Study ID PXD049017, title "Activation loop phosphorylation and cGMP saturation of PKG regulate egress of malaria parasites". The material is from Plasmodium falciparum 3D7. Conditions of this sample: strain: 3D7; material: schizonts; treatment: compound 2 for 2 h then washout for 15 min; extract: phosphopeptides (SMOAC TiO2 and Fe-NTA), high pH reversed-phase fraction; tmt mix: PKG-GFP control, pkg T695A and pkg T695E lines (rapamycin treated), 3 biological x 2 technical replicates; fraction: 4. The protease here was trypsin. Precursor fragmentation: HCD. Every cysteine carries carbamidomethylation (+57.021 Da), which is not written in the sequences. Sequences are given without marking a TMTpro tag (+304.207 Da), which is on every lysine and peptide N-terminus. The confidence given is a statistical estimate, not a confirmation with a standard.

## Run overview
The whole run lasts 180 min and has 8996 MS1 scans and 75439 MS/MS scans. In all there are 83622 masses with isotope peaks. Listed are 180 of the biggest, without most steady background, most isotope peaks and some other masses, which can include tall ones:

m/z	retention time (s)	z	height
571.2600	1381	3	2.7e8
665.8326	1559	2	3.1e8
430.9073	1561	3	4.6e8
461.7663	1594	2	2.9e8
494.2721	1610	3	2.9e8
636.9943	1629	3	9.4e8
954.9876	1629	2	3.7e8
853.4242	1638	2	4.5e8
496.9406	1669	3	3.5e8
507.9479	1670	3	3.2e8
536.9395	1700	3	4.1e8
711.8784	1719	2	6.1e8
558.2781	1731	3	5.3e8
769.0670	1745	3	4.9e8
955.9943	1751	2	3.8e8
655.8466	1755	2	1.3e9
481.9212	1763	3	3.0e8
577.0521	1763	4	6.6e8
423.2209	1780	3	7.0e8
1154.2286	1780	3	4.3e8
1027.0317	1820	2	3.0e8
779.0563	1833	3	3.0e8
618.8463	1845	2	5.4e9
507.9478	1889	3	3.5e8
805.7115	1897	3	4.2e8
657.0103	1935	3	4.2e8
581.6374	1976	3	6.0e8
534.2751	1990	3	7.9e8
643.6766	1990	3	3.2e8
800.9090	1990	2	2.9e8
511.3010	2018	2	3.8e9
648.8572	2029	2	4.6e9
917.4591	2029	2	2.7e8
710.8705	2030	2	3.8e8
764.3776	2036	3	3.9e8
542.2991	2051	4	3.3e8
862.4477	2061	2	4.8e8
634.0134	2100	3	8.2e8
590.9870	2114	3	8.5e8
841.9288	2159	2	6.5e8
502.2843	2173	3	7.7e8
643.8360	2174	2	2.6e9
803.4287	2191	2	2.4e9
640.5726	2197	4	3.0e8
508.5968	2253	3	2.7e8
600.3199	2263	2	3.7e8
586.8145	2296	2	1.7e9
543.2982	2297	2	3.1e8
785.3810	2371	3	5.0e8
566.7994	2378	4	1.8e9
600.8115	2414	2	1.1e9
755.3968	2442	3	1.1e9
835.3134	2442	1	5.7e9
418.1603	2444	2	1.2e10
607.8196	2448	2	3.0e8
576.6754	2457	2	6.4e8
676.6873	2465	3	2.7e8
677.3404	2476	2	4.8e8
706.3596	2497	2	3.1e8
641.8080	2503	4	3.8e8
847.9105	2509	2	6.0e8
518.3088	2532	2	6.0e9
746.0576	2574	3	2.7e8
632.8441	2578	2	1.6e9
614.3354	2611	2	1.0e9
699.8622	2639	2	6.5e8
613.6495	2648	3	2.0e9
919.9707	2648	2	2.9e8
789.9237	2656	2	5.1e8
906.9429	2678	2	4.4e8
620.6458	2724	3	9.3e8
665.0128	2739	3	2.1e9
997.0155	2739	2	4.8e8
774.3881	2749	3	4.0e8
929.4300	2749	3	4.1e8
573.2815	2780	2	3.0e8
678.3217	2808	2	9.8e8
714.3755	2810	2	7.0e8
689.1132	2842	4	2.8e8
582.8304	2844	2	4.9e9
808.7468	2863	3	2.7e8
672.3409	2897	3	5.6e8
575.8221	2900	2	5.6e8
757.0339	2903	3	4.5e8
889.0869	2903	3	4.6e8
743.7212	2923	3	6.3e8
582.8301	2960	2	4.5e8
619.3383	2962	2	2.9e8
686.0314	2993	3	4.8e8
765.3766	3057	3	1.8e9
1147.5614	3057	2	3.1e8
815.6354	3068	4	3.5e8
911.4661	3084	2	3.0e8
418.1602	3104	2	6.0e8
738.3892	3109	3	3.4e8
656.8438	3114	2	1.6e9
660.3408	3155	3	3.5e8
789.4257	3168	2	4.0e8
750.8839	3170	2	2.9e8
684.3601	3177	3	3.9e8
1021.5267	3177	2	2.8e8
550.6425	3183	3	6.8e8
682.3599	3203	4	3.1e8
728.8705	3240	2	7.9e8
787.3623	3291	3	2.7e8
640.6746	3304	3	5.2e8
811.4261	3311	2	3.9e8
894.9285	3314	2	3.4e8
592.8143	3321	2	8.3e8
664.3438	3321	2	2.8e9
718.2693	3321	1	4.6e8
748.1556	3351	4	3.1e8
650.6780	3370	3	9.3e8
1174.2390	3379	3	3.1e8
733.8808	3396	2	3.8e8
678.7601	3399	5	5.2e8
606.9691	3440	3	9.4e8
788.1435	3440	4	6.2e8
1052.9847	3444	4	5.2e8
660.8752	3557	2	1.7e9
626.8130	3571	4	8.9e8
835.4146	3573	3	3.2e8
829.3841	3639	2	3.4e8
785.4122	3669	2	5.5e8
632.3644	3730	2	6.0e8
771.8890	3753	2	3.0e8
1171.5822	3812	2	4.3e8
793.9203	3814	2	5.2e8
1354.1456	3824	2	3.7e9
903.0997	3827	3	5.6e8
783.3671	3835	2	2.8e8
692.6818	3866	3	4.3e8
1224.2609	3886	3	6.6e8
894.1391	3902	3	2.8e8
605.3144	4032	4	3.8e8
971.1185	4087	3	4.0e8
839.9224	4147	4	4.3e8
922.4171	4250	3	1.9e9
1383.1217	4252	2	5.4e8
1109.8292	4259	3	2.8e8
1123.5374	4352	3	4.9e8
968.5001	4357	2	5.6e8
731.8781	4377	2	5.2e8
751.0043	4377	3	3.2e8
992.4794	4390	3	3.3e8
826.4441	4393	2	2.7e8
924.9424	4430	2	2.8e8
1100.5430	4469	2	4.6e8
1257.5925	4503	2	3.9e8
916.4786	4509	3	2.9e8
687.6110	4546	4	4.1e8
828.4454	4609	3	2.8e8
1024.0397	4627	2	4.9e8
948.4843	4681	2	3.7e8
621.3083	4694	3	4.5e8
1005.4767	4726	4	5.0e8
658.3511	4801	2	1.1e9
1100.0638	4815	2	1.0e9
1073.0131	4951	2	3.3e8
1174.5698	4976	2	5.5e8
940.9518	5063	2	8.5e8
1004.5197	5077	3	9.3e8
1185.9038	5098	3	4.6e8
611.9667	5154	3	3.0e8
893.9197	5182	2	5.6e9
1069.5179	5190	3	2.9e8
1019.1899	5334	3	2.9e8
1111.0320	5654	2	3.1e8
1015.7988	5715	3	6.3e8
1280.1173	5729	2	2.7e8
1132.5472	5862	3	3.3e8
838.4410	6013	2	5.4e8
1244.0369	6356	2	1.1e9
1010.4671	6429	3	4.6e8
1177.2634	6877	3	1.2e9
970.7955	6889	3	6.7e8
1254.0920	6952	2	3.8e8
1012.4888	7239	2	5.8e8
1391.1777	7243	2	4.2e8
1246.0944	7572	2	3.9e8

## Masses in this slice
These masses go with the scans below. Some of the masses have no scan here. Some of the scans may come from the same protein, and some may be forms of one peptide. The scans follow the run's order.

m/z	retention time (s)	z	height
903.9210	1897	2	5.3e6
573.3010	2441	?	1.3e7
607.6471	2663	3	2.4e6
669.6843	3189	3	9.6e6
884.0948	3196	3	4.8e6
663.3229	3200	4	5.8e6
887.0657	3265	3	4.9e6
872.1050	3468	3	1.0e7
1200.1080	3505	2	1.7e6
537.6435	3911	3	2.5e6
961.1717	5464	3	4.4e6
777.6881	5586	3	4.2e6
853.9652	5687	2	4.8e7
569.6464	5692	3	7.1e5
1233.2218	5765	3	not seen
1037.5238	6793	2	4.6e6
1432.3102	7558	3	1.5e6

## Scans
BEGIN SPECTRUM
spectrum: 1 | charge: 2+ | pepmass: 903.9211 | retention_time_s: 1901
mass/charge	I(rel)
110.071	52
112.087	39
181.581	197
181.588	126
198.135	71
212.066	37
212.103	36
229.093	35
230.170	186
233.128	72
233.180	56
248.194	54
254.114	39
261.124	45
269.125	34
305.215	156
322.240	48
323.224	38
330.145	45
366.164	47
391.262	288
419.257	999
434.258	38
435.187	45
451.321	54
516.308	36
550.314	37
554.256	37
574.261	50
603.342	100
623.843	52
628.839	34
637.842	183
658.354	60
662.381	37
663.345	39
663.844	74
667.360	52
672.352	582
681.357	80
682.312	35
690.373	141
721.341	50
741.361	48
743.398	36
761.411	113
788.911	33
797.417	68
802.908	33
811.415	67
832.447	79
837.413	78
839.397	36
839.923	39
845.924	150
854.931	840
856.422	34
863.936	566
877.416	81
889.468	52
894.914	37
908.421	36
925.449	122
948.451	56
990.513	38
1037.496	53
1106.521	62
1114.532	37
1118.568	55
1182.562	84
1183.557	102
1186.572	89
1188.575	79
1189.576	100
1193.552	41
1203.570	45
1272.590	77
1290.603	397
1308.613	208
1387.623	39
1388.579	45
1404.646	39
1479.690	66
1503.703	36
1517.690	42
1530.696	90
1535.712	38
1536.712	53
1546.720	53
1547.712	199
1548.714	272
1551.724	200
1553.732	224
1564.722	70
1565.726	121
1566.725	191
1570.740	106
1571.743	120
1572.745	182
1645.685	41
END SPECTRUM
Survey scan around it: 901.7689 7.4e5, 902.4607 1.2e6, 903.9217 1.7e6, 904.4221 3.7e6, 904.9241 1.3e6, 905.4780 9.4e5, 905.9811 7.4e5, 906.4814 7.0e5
Peak assignments: y3 366.164 | y13 1388.579 | b1 419.257 | b2 516.308 | b3 603.342 | b4 690.373 | b5 761.411 | b6 832.447 | b7 889.468 | b8 990.513 | b9 1118.568 | b10(2+) 637.842 | b11(2+) 721.341 | y4-H3PO4 435.187 | y8-H3PO4 877.416 | y9-H3PO4 948.451 | y11-H3PO4 1106.521 | y12-H3PO4 1193.552 | y13-H3PO4 1290.603 | b5-H2O 743.398 | b10-H2O(2+) 628.839 | a1 391.262 | a4 662.381 | p-H3PO4(2+) 854.931 | p-H2O(2+) 894.914 | int. PY-CO 233.128 | int. PY 261.124 | R-NH3 immonium 112.087 | intact tag 305.215
Plausible peptides:
#1 NPSSAAGTQRS(ph)PYS, probability 0.98
Protein: T-complex protein 1 subunit eta (MAL3P3.6, O77323)

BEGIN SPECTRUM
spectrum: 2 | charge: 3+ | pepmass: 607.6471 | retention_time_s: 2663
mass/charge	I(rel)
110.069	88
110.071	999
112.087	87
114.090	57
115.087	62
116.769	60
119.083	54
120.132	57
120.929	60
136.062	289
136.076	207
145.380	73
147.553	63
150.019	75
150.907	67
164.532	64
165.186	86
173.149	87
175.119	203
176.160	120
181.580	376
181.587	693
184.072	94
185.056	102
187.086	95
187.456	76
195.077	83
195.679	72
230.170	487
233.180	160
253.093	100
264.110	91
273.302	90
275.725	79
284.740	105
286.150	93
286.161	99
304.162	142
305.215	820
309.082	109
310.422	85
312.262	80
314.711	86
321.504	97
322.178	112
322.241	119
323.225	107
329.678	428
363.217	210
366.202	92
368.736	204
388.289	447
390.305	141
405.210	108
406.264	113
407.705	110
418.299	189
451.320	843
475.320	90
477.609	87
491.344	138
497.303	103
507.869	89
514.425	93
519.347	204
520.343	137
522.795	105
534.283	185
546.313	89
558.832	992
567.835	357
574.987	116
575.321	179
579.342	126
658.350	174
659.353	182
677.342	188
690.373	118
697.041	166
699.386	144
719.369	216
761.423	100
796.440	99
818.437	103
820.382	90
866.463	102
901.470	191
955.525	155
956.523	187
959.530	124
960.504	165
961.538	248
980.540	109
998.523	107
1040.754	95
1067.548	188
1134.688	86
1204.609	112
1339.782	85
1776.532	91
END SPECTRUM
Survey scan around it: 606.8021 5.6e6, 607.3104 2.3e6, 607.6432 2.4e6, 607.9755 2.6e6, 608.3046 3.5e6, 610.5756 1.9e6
Peak assignments: none
Plausible peptides: no confident match

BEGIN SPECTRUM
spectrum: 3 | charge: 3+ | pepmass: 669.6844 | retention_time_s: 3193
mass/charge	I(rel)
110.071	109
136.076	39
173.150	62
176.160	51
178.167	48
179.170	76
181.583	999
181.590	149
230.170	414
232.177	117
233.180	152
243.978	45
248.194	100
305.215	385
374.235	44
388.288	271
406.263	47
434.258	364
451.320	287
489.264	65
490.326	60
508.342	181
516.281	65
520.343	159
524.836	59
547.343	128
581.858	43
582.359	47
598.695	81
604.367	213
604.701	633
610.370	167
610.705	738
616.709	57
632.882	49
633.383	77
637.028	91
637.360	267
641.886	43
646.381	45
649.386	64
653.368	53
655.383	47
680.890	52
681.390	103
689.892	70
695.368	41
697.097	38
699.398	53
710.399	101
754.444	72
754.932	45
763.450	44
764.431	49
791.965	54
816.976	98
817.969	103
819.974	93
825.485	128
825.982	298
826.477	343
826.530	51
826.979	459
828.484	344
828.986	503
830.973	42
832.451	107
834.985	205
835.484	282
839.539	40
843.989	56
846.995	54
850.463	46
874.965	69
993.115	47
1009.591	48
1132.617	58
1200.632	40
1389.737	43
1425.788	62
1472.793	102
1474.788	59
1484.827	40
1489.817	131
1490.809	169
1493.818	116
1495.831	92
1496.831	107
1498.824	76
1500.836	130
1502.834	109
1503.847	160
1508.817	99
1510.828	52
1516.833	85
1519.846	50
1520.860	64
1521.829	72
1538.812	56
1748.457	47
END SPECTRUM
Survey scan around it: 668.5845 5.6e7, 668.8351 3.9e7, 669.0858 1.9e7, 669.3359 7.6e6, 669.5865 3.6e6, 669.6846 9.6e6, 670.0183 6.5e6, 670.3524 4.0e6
Peak assignments: y1 451.320 | b1 434.258 | b2 547.343 | b3(2+) 490.326 | b6 1389.737 | b6(2+) 695.368 | y2-H3PO4 520.343 | y3-H3PO4 649.386 | b4-H3PO4(2+) 524.836 | b5-H3PO4(2+) 581.858 | b6-H3PO4(2+) 646.381 | a1 406.263 | p-H3PO4(3+) 637.028 | intact tag 305.215 | b5-H3PO4(2+)+i 582.359
Plausible peptides:
#1 EIKS(ph)NES(ph)K, probability 0.90
Protein: Protein BCP1, putative (PF3D7_1323900, A0A5K1K8R6)

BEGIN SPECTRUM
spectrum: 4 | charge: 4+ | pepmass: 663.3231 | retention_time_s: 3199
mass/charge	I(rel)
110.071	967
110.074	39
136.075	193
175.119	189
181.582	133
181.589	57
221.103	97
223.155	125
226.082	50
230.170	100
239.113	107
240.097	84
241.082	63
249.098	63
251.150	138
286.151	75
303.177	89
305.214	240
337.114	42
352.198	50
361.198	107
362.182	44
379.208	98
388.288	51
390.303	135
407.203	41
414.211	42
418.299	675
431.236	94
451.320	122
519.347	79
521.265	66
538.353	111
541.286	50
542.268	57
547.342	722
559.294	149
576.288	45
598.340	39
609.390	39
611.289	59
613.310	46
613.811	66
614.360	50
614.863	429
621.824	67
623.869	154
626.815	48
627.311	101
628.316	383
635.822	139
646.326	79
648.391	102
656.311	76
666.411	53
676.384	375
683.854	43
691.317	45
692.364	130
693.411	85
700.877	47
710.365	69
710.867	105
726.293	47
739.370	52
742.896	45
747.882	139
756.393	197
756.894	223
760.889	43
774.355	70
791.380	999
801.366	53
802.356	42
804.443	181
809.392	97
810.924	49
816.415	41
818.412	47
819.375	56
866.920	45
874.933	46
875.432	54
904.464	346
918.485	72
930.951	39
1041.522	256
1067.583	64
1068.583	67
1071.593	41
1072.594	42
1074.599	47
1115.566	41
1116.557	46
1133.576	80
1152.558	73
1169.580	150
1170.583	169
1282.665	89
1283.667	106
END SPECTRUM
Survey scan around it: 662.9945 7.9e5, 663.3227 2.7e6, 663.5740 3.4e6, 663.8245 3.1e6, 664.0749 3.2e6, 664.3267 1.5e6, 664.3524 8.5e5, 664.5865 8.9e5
Peak assignments: y1 175.119 | y2 303.177 | y3 431.236 | y4 559.294 | y5 726.293 | b1 418.299 | b2 547.342 | b3 676.384 | b4 804.443 | b5 918.485 | b7 1133.576 | b8(2+) 635.822 | b9(2+) 692.364 | b10(2+) 756.393 | y2-NH3 286.151 | y3-NH3 414.211 | y4-H2O 541.286 | y4-NH3 542.268 | y5-H3PO4 628.316 | y6-H3PO4 791.380 | y7-H3PO4 904.464 | y8-H3PO4 1041.522 | y8-H3PO4(2+) 521.265 | y9-H3PO4 1169.580 | y10-H3PO4 1282.665 | y11-H3PO4(2+) 710.365 | y12-H3PO4(2+) 760.889 | y12-NH3(2+) 801.366 | y14-H3PO4(2+) 874.933 | b7-H2O 1115.566 | b7-NH3 1116.557 | b8-H2O(2+) 626.815 | b8-NH3(2+) 627.311 | b9-NH3(2+) 683.854 | b10-NH3(2+) 747.882 | b11-NH3(2+) 816.415 | a1 390.303 | a2 519.347 | a3 648.391 | int. TH-H2O 221.103 | int. HL-CO 223.155 | int. TH 239.113 | int. HL 251.150 | int. THL 352.198 | int. HLQ 379.208 | H immonium 110.071 | Y immonium 136.075 | intact tag 305.214 | y11-H3PO4(2+)+i 710.867 | b10(2+)+i 756.894 | y14-H3PO4(2+)+i 875.432 | y9-H3PO4+i 1170.583 | y10-H3PO4+i 1283.667
Plausible peptides:
#1 LEEQNNTHLQHLYS(ph)QQQR, probability 0.99
Protein: Eukaryotic translation initiation factor subunit eIF2A, putative (PF3D7_1019000, Q8IJL2)

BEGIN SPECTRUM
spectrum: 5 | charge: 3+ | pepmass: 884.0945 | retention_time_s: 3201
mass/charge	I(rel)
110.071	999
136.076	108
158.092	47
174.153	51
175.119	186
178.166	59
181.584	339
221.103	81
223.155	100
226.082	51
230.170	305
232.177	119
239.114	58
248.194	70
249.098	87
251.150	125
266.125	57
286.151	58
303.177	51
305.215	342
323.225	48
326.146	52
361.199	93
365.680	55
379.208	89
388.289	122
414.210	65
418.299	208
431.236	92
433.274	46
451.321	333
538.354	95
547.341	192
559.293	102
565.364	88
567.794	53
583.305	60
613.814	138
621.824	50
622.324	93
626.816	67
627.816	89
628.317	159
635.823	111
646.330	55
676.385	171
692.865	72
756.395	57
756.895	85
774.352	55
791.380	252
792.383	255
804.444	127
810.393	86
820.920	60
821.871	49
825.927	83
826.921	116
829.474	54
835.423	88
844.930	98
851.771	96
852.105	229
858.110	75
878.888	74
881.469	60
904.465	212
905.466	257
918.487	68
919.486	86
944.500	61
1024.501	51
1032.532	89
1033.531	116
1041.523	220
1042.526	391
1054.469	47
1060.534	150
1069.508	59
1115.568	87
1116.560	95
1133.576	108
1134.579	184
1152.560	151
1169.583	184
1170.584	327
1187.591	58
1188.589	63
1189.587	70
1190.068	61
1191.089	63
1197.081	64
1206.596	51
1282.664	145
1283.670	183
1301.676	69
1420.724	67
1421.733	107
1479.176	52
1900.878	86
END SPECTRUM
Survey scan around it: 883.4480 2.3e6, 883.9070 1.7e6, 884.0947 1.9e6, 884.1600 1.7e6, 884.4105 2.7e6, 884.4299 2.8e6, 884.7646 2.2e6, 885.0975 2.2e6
Same neutral mass as scan 4, at another charge and at about the same time. Recurring here: that scan's b5, b7, b8(2+), b10(2+), y1, y2, y3 and y4.
Peak assignments: y1 175.119 | y2 303.177 | y3 431.236 | y4 559.293 | b1 418.299 | b2 547.341 | b3 676.385 | b4 804.444 | b5 918.487 | b6 1032.532 | b7 1133.576 | b8(2+) 635.823 | b10(2+) 756.395 | b12(2+) 881.469 | y1-NH3 158.092 | y2-NH3 286.151 | y3-NH3 414.210 | y5-H3PO4 628.317 | y6-H3PO4 791.380 | y7-H3PO4 904.465 | y8-H3PO4 1041.523 | y9-H3PO4 1169.583 | y10-H3PO4 1282.664 | b7-H2O 1115.568 | b7-NH3 1116.560 | b8-H2O(2+) 626.816 | b17-H3PO4(2+) 1189.587 | int. HLQ 379.208 | H immonium 110.071 | Y immonium 136.076 | intact tag 305.215 | b10(2+)+i 756.895 | y6-H3PO4+i 792.383 | y10-H3PO4+i 1283.670
Plausible peptides:
#1 LEEQNNTHLQHLYS(ph)QQQR, probability 0.99
Protein: Eukaryotic translation initiation factor subunit eIF2A, putative (PF3D7_1019000, Q8IJL2)

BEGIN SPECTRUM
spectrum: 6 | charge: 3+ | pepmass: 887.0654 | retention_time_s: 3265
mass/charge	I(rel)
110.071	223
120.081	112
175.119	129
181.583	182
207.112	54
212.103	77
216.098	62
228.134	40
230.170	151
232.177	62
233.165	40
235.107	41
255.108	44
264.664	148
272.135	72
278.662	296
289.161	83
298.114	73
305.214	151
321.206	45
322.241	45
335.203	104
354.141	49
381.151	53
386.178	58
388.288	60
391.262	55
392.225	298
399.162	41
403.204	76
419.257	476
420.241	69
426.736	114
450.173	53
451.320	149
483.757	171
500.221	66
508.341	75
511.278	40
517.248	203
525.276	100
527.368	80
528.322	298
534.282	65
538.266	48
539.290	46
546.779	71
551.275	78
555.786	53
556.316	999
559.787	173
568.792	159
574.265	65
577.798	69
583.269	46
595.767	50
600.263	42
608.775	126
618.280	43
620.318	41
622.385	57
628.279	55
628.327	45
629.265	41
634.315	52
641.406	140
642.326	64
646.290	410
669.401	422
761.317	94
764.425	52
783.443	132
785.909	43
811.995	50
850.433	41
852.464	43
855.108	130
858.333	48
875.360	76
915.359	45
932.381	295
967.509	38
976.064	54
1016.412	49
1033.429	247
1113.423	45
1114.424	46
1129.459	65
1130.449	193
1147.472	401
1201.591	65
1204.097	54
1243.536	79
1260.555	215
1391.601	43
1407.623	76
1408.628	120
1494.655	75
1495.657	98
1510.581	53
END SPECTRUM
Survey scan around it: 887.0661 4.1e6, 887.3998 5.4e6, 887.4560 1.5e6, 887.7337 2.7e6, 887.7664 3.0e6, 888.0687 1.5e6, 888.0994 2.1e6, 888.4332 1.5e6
Peak assignments: y1 175.119 | y2 289.161 | y3 403.204 | y4 517.248 | y5 646.290 | y6 761.317 | y7 875.360 | y8 932.381 | y9 1033.429 | y10 1147.472 | y11 1260.555 | y12 1407.623 | y13 1494.655 | b1 419.257 | b2 556.316 | b2(2+) 278.662 | b3 669.401 | b3(2+) 335.203 | b4 783.443 | b4(2+) 392.225 | b7(2+) 583.269 | y2-NH3 272.135 | y3-NH3 386.178 | y4-NH3 500.221 | y5-H2O 628.279 | y5-NH3 629.265 | y7-NH3 858.333 | y8-NH3 915.359 | y9-NH3 1016.412 | y10-H2O 1129.459 | y10-NH3 1130.449 | y11-NH3 1243.536 | b2-NH3 539.290 | b5-H3PO4 852.464 | b5-H3PO4(2+) 426.736 | b6-H3PO4(2+) 483.757 | b7-H3PO4(2+) 534.282 | b7-H2O(2+) 574.265 | b8-H3PO4(2+) 577.798 | a1 391.262 | a2 528.322 | a3 641.406 | int. SF-CO 207.112 | int. NT 216.098 | int. IN 228.134 | int. SF 235.107 | H immonium 110.071 | F immonium 120.081 | intact tag 305.214 | y12+i 1408.628 | y13+i 1495.657
Plausible peptides:
#1 NHINS(ph)NTSFLNTGNDENNNR, probability 0.99
Protein: Eukaryotic translation initiation factor subunit eIF2A, putative (PF3D7_1019000, Q8IJL2)

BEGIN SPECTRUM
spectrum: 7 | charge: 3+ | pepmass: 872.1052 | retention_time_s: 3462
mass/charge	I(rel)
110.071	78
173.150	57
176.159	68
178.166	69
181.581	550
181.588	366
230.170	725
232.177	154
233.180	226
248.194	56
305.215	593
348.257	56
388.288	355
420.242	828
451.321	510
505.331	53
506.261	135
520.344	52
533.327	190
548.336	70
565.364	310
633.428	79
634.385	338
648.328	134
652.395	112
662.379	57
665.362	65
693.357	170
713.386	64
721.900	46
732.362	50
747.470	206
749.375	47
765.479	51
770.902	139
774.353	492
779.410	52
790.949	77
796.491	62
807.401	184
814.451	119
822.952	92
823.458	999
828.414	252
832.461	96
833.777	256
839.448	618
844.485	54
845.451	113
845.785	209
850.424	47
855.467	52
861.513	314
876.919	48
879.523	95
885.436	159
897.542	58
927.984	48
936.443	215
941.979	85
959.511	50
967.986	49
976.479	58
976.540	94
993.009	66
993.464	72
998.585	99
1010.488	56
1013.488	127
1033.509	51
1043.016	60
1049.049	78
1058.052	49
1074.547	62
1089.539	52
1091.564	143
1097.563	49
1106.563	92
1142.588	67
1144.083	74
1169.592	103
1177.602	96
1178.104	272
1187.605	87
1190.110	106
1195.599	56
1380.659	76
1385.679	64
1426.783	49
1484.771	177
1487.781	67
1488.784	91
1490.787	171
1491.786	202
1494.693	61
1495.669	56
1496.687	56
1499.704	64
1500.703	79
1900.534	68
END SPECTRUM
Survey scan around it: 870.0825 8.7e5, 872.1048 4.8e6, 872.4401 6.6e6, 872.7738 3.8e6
Peak assignments: y1 451.321 | y2 565.364 | y3 732.362 | y4 845.451 | b1 420.242 | b2 533.327 | b3 693.357 | b4 807.401 | b5 936.443 | b6 993.464 | b7(2+) 713.386 | b8(2+) 770.902 | b9(2+) 828.414 | b10(2+) 885.436 | b11(2+) 941.979 | y2-NH3 548.336 | y3-H3PO4 634.385 | y4-H3PO4 747.470 | y5-H3PO4 861.513 | y6-H3PO4 976.540 | y7-H3PO4 1091.564 | y9-H3PO4(2+) 790.949 | y10-H3PO4(2+) 855.467 | y13-H3PO4(2+) 1049.049 | b10-NH3(2+) 876.919 | b13-H3PO4(2+) 1033.509 | a2 505.331 | a3 665.362 | a4 779.410 | p-H3PO4(3+) 839.448 | intact tag 305.215
Plausible peptides:
#1 DICNEGKDDNIS(ph)NK, probability 0.99
Protein: Plasmodium RESA N-terminal domain-containing protein (PF3D7_0831000, Q8IBD6)

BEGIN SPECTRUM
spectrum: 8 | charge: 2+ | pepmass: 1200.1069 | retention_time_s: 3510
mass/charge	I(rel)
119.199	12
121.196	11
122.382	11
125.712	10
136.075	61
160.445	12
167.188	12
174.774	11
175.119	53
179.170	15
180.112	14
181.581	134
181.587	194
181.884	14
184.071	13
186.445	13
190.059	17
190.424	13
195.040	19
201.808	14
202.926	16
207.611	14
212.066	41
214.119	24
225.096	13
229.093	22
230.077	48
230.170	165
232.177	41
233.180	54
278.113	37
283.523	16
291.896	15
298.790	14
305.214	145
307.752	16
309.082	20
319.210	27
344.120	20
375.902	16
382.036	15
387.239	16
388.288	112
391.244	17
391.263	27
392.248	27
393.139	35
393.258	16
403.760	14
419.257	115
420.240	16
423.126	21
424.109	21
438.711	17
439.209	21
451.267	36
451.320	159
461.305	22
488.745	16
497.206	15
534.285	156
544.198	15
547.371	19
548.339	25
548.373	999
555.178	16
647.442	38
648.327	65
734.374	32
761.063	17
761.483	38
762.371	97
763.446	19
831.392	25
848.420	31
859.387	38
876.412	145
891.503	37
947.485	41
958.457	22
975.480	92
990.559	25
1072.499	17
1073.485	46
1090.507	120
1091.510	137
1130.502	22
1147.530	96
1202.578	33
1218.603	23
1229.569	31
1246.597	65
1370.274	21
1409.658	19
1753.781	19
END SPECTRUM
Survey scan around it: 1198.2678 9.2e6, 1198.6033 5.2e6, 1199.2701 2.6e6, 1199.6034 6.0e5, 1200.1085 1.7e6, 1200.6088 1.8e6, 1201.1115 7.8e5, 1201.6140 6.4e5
Peak assignments: y1 451.320 | y2 548.373 | y3 647.442 | y4 761.483 | y6 990.559 | b1 419.257 | b2 534.285 | b3 648.327 | b4 762.371 | b5 876.412 | b6 975.480 | b7 1090.507 | b8 1147.530 | b9 1246.597 | b10 1409.658 | b5-NH3 859.387 | b6-NH3 958.457 | b7-H2O 1072.499 | b7-NH3 1073.485 | b8-NH3 1130.502 | b9-NH3 1229.569 | a1 391.263 | a4 734.374 | a5 848.420 | a6 947.485 | a9 1218.603 | int. NV 214.119 | int. NN 229.093 | int. DN 230.077 | int. YN 278.113 | int. DNN 344.120 | int. YND 393.139 | Y immonium 136.075 | intact tag 305.214 | b7+i 1091.510
Plausible peptides:
#1 NDNNNVDGVYNDNVPK, probability 0.99
Protein: Eukaryotic translation initiation factor subunit eIF2A, putative (PF3D7_1019000, Q8IJL2)

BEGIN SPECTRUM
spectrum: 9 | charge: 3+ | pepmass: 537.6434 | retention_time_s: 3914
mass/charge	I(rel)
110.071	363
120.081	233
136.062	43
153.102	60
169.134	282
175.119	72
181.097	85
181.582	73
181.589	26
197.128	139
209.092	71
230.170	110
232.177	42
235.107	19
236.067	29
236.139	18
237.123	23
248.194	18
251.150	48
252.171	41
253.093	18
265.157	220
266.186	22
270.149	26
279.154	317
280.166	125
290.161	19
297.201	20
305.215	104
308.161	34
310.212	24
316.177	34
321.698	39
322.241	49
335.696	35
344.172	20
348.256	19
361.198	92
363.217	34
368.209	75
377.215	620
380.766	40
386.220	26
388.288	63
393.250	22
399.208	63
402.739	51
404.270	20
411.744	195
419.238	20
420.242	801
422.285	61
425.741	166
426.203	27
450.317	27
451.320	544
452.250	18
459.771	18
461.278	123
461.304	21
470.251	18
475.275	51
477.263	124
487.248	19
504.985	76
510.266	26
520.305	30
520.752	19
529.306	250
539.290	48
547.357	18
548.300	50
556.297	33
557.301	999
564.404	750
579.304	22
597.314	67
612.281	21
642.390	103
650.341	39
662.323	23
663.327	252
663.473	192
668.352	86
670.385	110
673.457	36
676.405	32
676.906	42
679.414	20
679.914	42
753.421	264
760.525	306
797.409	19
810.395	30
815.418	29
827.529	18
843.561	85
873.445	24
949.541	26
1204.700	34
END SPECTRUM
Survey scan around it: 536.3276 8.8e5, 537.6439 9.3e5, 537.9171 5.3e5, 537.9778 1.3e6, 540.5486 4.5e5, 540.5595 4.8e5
Peak assignments: y1 451.320 | y2 564.404 | y3 663.473 | y4 760.525 | y4(2+) 380.766 | b1 420.242 | b2 557.301 | b2(2+) 279.154 | b3 670.385 | b3(2+) 335.696 | b4(2+) 426.203 | y5-H3PO4 843.561 | y5-H3PO4(2+) 422.285 | y7-H3PO4(2+) 547.357 | b2-H2O 539.290 | b2-H2O(2+) 270.149 | b4-H3PO4 753.421 | b4-H3PO4(2+) 377.215 | b5-H3PO4(2+) 425.741 | b6-H3PO4 949.541 | b6-H3PO4(2+) 475.275 | a2 529.306 | a3 642.390 | p-H3PO4(3+) 504.985 | int. PV-CO 169.134 | int. PV 197.128 | int. HI 251.150 | int. PVL 310.212 | H immonium 110.071 | intact tag 305.215
Plausible peptides:
#1 DHIT(ph)PVLK, probability 0.99
Protein: Uncharacterized protein (PF3D7_1021200, Q8IJJ1)

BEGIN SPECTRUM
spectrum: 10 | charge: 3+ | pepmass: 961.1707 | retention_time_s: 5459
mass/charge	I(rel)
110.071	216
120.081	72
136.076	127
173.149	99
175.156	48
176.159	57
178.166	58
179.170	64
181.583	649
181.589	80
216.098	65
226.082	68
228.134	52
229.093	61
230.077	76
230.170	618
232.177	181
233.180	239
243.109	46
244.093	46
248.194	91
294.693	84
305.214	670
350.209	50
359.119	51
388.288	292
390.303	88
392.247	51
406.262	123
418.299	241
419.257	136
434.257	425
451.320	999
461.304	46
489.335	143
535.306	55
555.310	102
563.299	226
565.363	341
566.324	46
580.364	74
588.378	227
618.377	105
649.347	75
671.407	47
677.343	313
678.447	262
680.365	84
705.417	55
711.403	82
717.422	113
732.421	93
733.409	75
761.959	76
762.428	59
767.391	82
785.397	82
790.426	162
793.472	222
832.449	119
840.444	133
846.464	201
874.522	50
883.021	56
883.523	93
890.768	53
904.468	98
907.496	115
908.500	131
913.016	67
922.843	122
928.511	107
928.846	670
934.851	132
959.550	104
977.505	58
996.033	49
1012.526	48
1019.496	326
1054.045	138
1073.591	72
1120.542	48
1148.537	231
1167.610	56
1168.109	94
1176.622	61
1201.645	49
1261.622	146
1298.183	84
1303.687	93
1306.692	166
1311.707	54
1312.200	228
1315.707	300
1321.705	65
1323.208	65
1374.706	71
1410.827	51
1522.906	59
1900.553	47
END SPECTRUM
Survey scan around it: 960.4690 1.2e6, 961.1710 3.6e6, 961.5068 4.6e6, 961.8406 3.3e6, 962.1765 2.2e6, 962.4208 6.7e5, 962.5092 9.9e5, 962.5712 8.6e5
Peak assignments: y1 451.320 | y2 565.363 | y3 678.447 | y4 793.472 | y5 908.500 | b1 434.257 | b2 563.299 | b3 677.343 | b4 790.426 | b5 904.468 | b6 1019.496 | b7 1148.537 | b8 1261.622 | b9 1374.706 | y7-H3PO4(2+) 705.417 | y8-H3PO4 1522.906 | y8-H3PO4(2+) 761.959 | y10-H3PO4(2+) 883.021 | b12-H3PO4(2+) 996.033 | a1 406.262 | a2 535.306 | a3 649.347 | a4 762.428 | a7 1120.542 | p-H3PO4(3+) 928.511 | int. NDE 359.119 | intact tag 305.214 | y10-H3PO4(2+)+i 883.523
Plausible peptides:
#1 EENLNDELLS(ph)KDDINK, probability 0.99
Protein: DNA ligase (PF3D7_1304100, Q8IES4)

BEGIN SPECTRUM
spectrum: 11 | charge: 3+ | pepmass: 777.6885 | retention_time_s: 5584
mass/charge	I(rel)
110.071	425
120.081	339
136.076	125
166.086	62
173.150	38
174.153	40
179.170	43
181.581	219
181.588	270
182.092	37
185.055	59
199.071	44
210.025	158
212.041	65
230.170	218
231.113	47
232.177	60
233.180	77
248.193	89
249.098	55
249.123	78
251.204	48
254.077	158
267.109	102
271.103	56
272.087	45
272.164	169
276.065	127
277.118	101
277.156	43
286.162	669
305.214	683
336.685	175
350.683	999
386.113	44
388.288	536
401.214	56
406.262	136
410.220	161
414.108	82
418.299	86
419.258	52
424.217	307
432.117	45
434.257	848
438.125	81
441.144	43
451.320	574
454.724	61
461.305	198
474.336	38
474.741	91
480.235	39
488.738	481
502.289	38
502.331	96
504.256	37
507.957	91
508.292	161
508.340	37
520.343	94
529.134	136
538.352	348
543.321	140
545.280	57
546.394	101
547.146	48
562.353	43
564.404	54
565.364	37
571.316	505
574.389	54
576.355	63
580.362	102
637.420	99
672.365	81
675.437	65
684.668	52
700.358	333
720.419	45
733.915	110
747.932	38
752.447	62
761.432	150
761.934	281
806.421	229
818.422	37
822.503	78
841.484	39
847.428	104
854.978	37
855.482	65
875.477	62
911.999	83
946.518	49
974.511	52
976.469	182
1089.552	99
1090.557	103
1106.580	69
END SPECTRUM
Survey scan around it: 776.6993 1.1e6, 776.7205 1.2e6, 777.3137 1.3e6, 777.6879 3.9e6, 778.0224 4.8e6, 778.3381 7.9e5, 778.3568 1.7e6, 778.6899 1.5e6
Peak assignments: y1 166.086 | y3 441.144 | b1 434.257 | b2 571.316 | b2(2+) 286.162 | b3 700.358 | b3(2+) 350.683 | b4 847.428 | b4(2+) 424.217 | b5 976.469 | b5(2+) 488.738 | b6 1089.552 | b6(2+) 545.280 | b7(2+) 761.432 | b2-H2O(2+) 277.156 | a1 406.262 | a2 543.321 | a3 672.365 | int. HE-H2O 249.098 | int. EF-CO 249.123 | int. HE 267.109 | int. DC 276.065 | int. EF 277.118 | int. KS-H2O 502.331 | int. KS 520.343 | int. LK 546.394 | int. ELK 675.437 | int. FELK 822.503 | H immonium 110.071 | F immonium 120.081 | intact tag 305.214 | b6+i 1090.557
Plausible peptides:
#1 EHEFELKSS(ph)DCDF, probability 0.55
#2 EHEFELKS(ph)SDCDF, probability 0.40
Protein: Protein yippee-like (PF3D7_0925600, Q8I2Q2)

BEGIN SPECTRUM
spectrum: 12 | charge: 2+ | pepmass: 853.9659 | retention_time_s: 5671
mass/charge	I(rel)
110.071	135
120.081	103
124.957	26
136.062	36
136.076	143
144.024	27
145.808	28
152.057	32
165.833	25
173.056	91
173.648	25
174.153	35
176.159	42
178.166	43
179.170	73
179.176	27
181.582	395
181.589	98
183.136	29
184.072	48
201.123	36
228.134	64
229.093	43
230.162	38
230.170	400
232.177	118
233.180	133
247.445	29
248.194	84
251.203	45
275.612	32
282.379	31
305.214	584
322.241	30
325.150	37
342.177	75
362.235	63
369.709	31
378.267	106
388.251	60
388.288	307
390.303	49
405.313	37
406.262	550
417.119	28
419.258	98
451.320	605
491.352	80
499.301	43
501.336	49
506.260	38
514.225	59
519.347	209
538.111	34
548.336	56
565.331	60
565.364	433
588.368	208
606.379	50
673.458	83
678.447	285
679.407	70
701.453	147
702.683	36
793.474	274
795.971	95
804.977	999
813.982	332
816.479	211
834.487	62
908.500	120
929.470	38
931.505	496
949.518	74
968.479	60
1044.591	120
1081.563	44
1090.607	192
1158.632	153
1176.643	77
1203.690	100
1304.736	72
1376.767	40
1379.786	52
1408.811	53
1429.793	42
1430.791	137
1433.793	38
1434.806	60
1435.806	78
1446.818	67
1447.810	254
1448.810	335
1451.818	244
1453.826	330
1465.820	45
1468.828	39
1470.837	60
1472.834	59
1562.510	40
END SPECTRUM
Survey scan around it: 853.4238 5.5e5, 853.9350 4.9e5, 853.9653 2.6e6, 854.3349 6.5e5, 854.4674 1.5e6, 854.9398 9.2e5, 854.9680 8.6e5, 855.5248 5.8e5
Peak assignments: y1 451.320 | y2 565.364 | y3 678.447 | y4 793.474 | y5 908.500 | b1 406.262 | b2 519.347 | y2-NH3 548.336 | y7-H3PO4 1090.607 | y8-H3PO4 1203.690 | b2-H2O 501.336 | b3-H3PO4 588.368 | b4-H3PO4 701.453 | b5-H3PO4 816.479 | b6-H3PO4 931.505 | b7-H3PO4 1044.591 | b8-H3PO4 1158.632 | a1 378.267 | a2 491.352 | p-H3PO4(2+) 804.977 | int. IN 228.134 | intact tag 305.214
Plausible peptides:
#1 TIS(ph)LDDINK, probability 0.99
Protein: Eukaryotic translation initiation factor subunit eIF2A, putative (PF3D7_1019000, Q8IJL2)

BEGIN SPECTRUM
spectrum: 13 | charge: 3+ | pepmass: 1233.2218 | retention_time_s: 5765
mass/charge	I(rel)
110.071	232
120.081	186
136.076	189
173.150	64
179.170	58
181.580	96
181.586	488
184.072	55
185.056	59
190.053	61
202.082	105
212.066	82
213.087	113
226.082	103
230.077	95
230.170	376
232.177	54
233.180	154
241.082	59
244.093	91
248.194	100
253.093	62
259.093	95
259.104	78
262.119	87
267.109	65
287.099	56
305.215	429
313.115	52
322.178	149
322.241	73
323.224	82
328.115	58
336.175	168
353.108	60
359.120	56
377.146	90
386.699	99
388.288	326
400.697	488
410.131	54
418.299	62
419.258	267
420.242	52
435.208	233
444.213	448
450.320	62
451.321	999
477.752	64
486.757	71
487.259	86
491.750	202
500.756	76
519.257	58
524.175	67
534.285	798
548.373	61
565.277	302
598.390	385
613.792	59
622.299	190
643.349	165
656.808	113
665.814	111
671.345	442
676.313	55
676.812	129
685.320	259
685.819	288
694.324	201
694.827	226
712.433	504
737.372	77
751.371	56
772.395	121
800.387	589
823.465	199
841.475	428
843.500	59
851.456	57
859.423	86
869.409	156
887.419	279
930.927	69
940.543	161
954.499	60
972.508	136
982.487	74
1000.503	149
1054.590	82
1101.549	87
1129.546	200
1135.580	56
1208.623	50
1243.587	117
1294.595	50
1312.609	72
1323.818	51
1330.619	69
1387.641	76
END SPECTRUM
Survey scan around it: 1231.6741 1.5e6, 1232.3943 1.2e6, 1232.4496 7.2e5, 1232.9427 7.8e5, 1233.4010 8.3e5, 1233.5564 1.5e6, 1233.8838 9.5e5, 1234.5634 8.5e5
Peak assignments: y1 451.321 | y2 598.390 | y3 712.433 | y4 841.475 | y5 940.543 | y6 1054.590 | b1 419.258 | b2 534.285 | b3 671.345 | b3(2+) 336.175 | b4 800.387 | b4(2+) 400.697 | b5 887.419 | b5(2+) 444.213 | b6 1000.503 | b6(2+) 500.756 | b7 1129.546 | b7(2+) 565.277 | b8 1243.587 | b8(2+) 622.299 | b9 1330.619 | b9(2+) 665.814 | b10 1387.641 | b10(2+) 694.324 | y4-H2O 823.465 | y8-NH3 1208.623 | b5-H2O 869.409 | b5-H2O(2+) 435.208 | b6-H2O 982.487 | b6-H2O(2+) 491.750 | b9-H2O 1312.609 | b9-H2O(2+) 656.808 | b10-H2O(2+) 685.320 | a3 643.349 | a4 772.395 | a5 859.423 | a6 972.508 | a7 1101.549 | int. NS-H2O 184.072 | int. NS 202.082 | int. EN-H2O 226.082 | int. ND 230.077 | int. EN 244.093 | int. DH 253.093 | int. NSG 259.104 | int. FN 262.119 | int. HE 267.109 | int. DGN 287.099 | int. NDE 359.120 | int. FND 377.146 | H immonium 110.071 | F immonium 120.081 | intact tag 305.215 | b10-H2O(2+)+i 685.819 | b10(2+)+i 694.827
Plausible peptides:
#1 NDHESLENSGLFNDENAS(ph)DGNNVENFK, probability 0.98
Protein: IWS1-like protein, putative (PF3D7_1108000, Q8IIS2)

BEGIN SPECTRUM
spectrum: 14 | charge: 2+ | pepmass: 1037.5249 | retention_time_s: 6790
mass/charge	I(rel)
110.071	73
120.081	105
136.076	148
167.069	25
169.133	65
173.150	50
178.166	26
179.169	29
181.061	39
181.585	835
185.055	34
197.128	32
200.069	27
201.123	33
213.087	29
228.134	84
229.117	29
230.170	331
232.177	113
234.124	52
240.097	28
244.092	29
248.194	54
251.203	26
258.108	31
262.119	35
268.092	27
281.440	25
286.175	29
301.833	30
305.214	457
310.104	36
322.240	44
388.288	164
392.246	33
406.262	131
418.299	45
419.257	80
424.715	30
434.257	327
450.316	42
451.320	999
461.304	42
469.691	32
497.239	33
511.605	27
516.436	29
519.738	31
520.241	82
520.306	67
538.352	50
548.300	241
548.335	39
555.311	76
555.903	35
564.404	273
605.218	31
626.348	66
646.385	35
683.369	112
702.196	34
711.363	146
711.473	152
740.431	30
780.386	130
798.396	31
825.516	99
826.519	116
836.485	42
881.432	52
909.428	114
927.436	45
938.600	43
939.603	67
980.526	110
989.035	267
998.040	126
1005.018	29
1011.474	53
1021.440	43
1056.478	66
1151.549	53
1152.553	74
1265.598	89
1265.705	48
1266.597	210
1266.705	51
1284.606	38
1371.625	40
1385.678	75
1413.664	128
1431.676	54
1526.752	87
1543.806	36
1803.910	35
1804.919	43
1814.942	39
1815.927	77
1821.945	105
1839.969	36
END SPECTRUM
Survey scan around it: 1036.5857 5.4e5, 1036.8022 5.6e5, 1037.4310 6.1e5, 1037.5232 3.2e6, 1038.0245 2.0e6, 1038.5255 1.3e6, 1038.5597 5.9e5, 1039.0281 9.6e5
Peak assignments: y1 451.320 | y2 564.404 | y3 711.473 | y4 825.516 | y5 938.600 | y9 1526.752 | b1 434.257 | b2 548.300 | b3 711.363 | y8-H3PO4 1265.705 | b4-H3PO4 780.386 | b5-H3PO4 909.428 | b7-H3PO4 1151.549 | b8-H3PO4 1265.598 | a1 406.262 | a2 520.306 | a3 683.369 | F immonium 120.081 | Y immonium 136.076 | intact tag 305.214 | b7-H3PO4+i 1152.553 | y8-H3PO4+i 1266.705
Plausible peptides:
#1 ENYS(ph)EELNFIK, probability 0.99
Protein: MORN repeat protein, putative (PF3D7_0511300, Q8I3Z3)

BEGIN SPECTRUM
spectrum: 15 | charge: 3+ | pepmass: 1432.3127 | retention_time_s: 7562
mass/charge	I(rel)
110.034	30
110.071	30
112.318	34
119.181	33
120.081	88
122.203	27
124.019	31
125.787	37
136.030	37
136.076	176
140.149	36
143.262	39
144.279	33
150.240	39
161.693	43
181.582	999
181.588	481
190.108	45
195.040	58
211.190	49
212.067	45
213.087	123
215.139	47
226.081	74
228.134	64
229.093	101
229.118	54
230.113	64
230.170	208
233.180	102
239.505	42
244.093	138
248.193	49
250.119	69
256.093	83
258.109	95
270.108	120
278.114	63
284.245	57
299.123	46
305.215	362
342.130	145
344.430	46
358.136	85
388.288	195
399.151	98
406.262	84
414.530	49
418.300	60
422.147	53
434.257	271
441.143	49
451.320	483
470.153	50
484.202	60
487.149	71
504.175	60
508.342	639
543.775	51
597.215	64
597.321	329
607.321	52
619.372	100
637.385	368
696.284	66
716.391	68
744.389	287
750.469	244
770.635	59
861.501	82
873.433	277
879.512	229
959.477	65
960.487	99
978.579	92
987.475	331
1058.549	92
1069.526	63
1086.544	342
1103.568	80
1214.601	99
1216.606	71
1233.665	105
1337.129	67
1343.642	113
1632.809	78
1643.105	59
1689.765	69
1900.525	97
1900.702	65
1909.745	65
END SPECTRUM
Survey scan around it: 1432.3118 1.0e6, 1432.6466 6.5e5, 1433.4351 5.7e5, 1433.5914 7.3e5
Peak assignments: y1 451.320 | y2 508.342 | y3 637.385 | y4 750.469 | y5 879.512 | y6 978.579 | b1 434.257 | b2 597.321 | b3 744.389 | b4 873.433 | b5 987.475 | b6 1086.544 | b7 1214.601 | b8 1343.642 | y3-H2O 619.372 | y5-H2O 861.501 | y9-H3PO4 1233.665 | b6-NH3 1069.526 | a1 406.262 | a3 716.391 | a5 959.477 | a6 1058.549 | int. PD 213.087 | int. EN-H2O 226.081 | int. VQ 228.134 | int. NN 229.093 | int. EV 229.118 | int. QE-CO 230.113 | int. EN 244.093 | int. NY-CO 250.119 | int. QE 258.109 | int. GPD 270.108 | int. NY 278.114 | int. PDE 342.130 | int. NNE 358.136 | int. GPDE 399.151 | int. QEMD 504.175 | F immonium 120.081 | Y immonium 136.076 | intact tag 305.215 | a5+i 960.487
Plausible peptides:
#1 EYFENVQEMDVNNEENYIGPDEGS(ph)EVELEGK as its M+1 isotope, probability 0.95
Protein: Uncharacterized protein (PF3D7_1021200, Q8IJJ1)

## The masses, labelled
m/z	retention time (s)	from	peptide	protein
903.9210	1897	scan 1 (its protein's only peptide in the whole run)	NPSSAAGTQRS(ph)PYS	MAL3P3.6 (rests on one peptide)
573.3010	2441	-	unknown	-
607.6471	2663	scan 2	unknown	-
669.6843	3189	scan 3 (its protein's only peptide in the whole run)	EIKS(ph)NES(ph)K	Protein BCP1, putative (A0A5K1K8R6) (rests on one peptide)
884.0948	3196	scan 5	LEEQNNTHLQHLYS(ph)QQQR	Eukaryotic translation initiation factor subunit eIF2A, putative (Q8IJL2)
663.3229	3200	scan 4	LEEQNNTHLQHLYS(ph)QQQR	Eukaryotic translation initiation factor subunit eIF2A, putative (Q8IJL2)
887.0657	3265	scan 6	NHINS(ph)NTSFLNTGNDENNNR	Eukaryotic translation initiation factor subunit eIF2A, putative (Q8IJL2)
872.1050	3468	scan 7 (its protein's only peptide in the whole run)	DICNEGKDDNIS(ph)NK	Plasmodium RESA N-terminal domain-containing protein (Q8IBD6) (rests on one peptide)
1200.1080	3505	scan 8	NDNNNVDGVYNDNVPK	Eukaryotic translation initiation factor subunit eIF2A, putative (Q8IJL2)
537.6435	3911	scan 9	DHIT(ph)PVLK	Uncharacterized protein (Q8IJJ1)
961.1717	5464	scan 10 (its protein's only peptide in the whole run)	EENLNDELLS(ph)KDDINK	DNA ligase (Q8IES4) (rests on one peptide)
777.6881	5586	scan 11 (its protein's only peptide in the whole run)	EHEFELKSS(ph)DCDF (site uncertain)	Protein yippee-like (Q8I2Q2) (rests on one peptide)
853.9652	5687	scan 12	TIS(ph)LDDINK	Eukaryotic translation initiation factor subunit eIF2A, putative (Q8IJL2)
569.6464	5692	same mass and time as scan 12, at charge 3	TIS(ph)LDDINK	Eukaryotic translation initiation factor subunit eIF2A, putative (Q8IJL2)
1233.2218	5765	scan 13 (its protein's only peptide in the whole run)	NDHESLENSGLFNDENAS(ph)DGNNVENFK	IWS1-like protein, putative (Q8IIS2) (rests on one peptide)
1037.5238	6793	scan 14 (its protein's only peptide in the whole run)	ENYS(ph)EELNFIK	MORN repeat protein, putative (Q8I3Z3) (rests on one peptide)
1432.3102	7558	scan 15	EYFENVQEMDVNNEENYIGPDEGS(ph)EVELEGK as its M+1 isotope	Uncharacterized protein (Q8IJJ1)

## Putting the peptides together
- Scans 4, 5, 6, 8 and 12: 4 peptides of Eukaryotic translation initiation factor subunit eIF2A, putative (PF3D7_1019000, Q8IJL2). These scans cover residues 1022-1030, 1083-1098, 2121-2138 and 2161-2180 of its 2405 residues.
- Scans 9 and 15: 2 peptides of Uncharacterized protein (PF3D7_1021200, Q8IJJ1). These scans cover residues 71-101 and 618-625 of its 689 residues.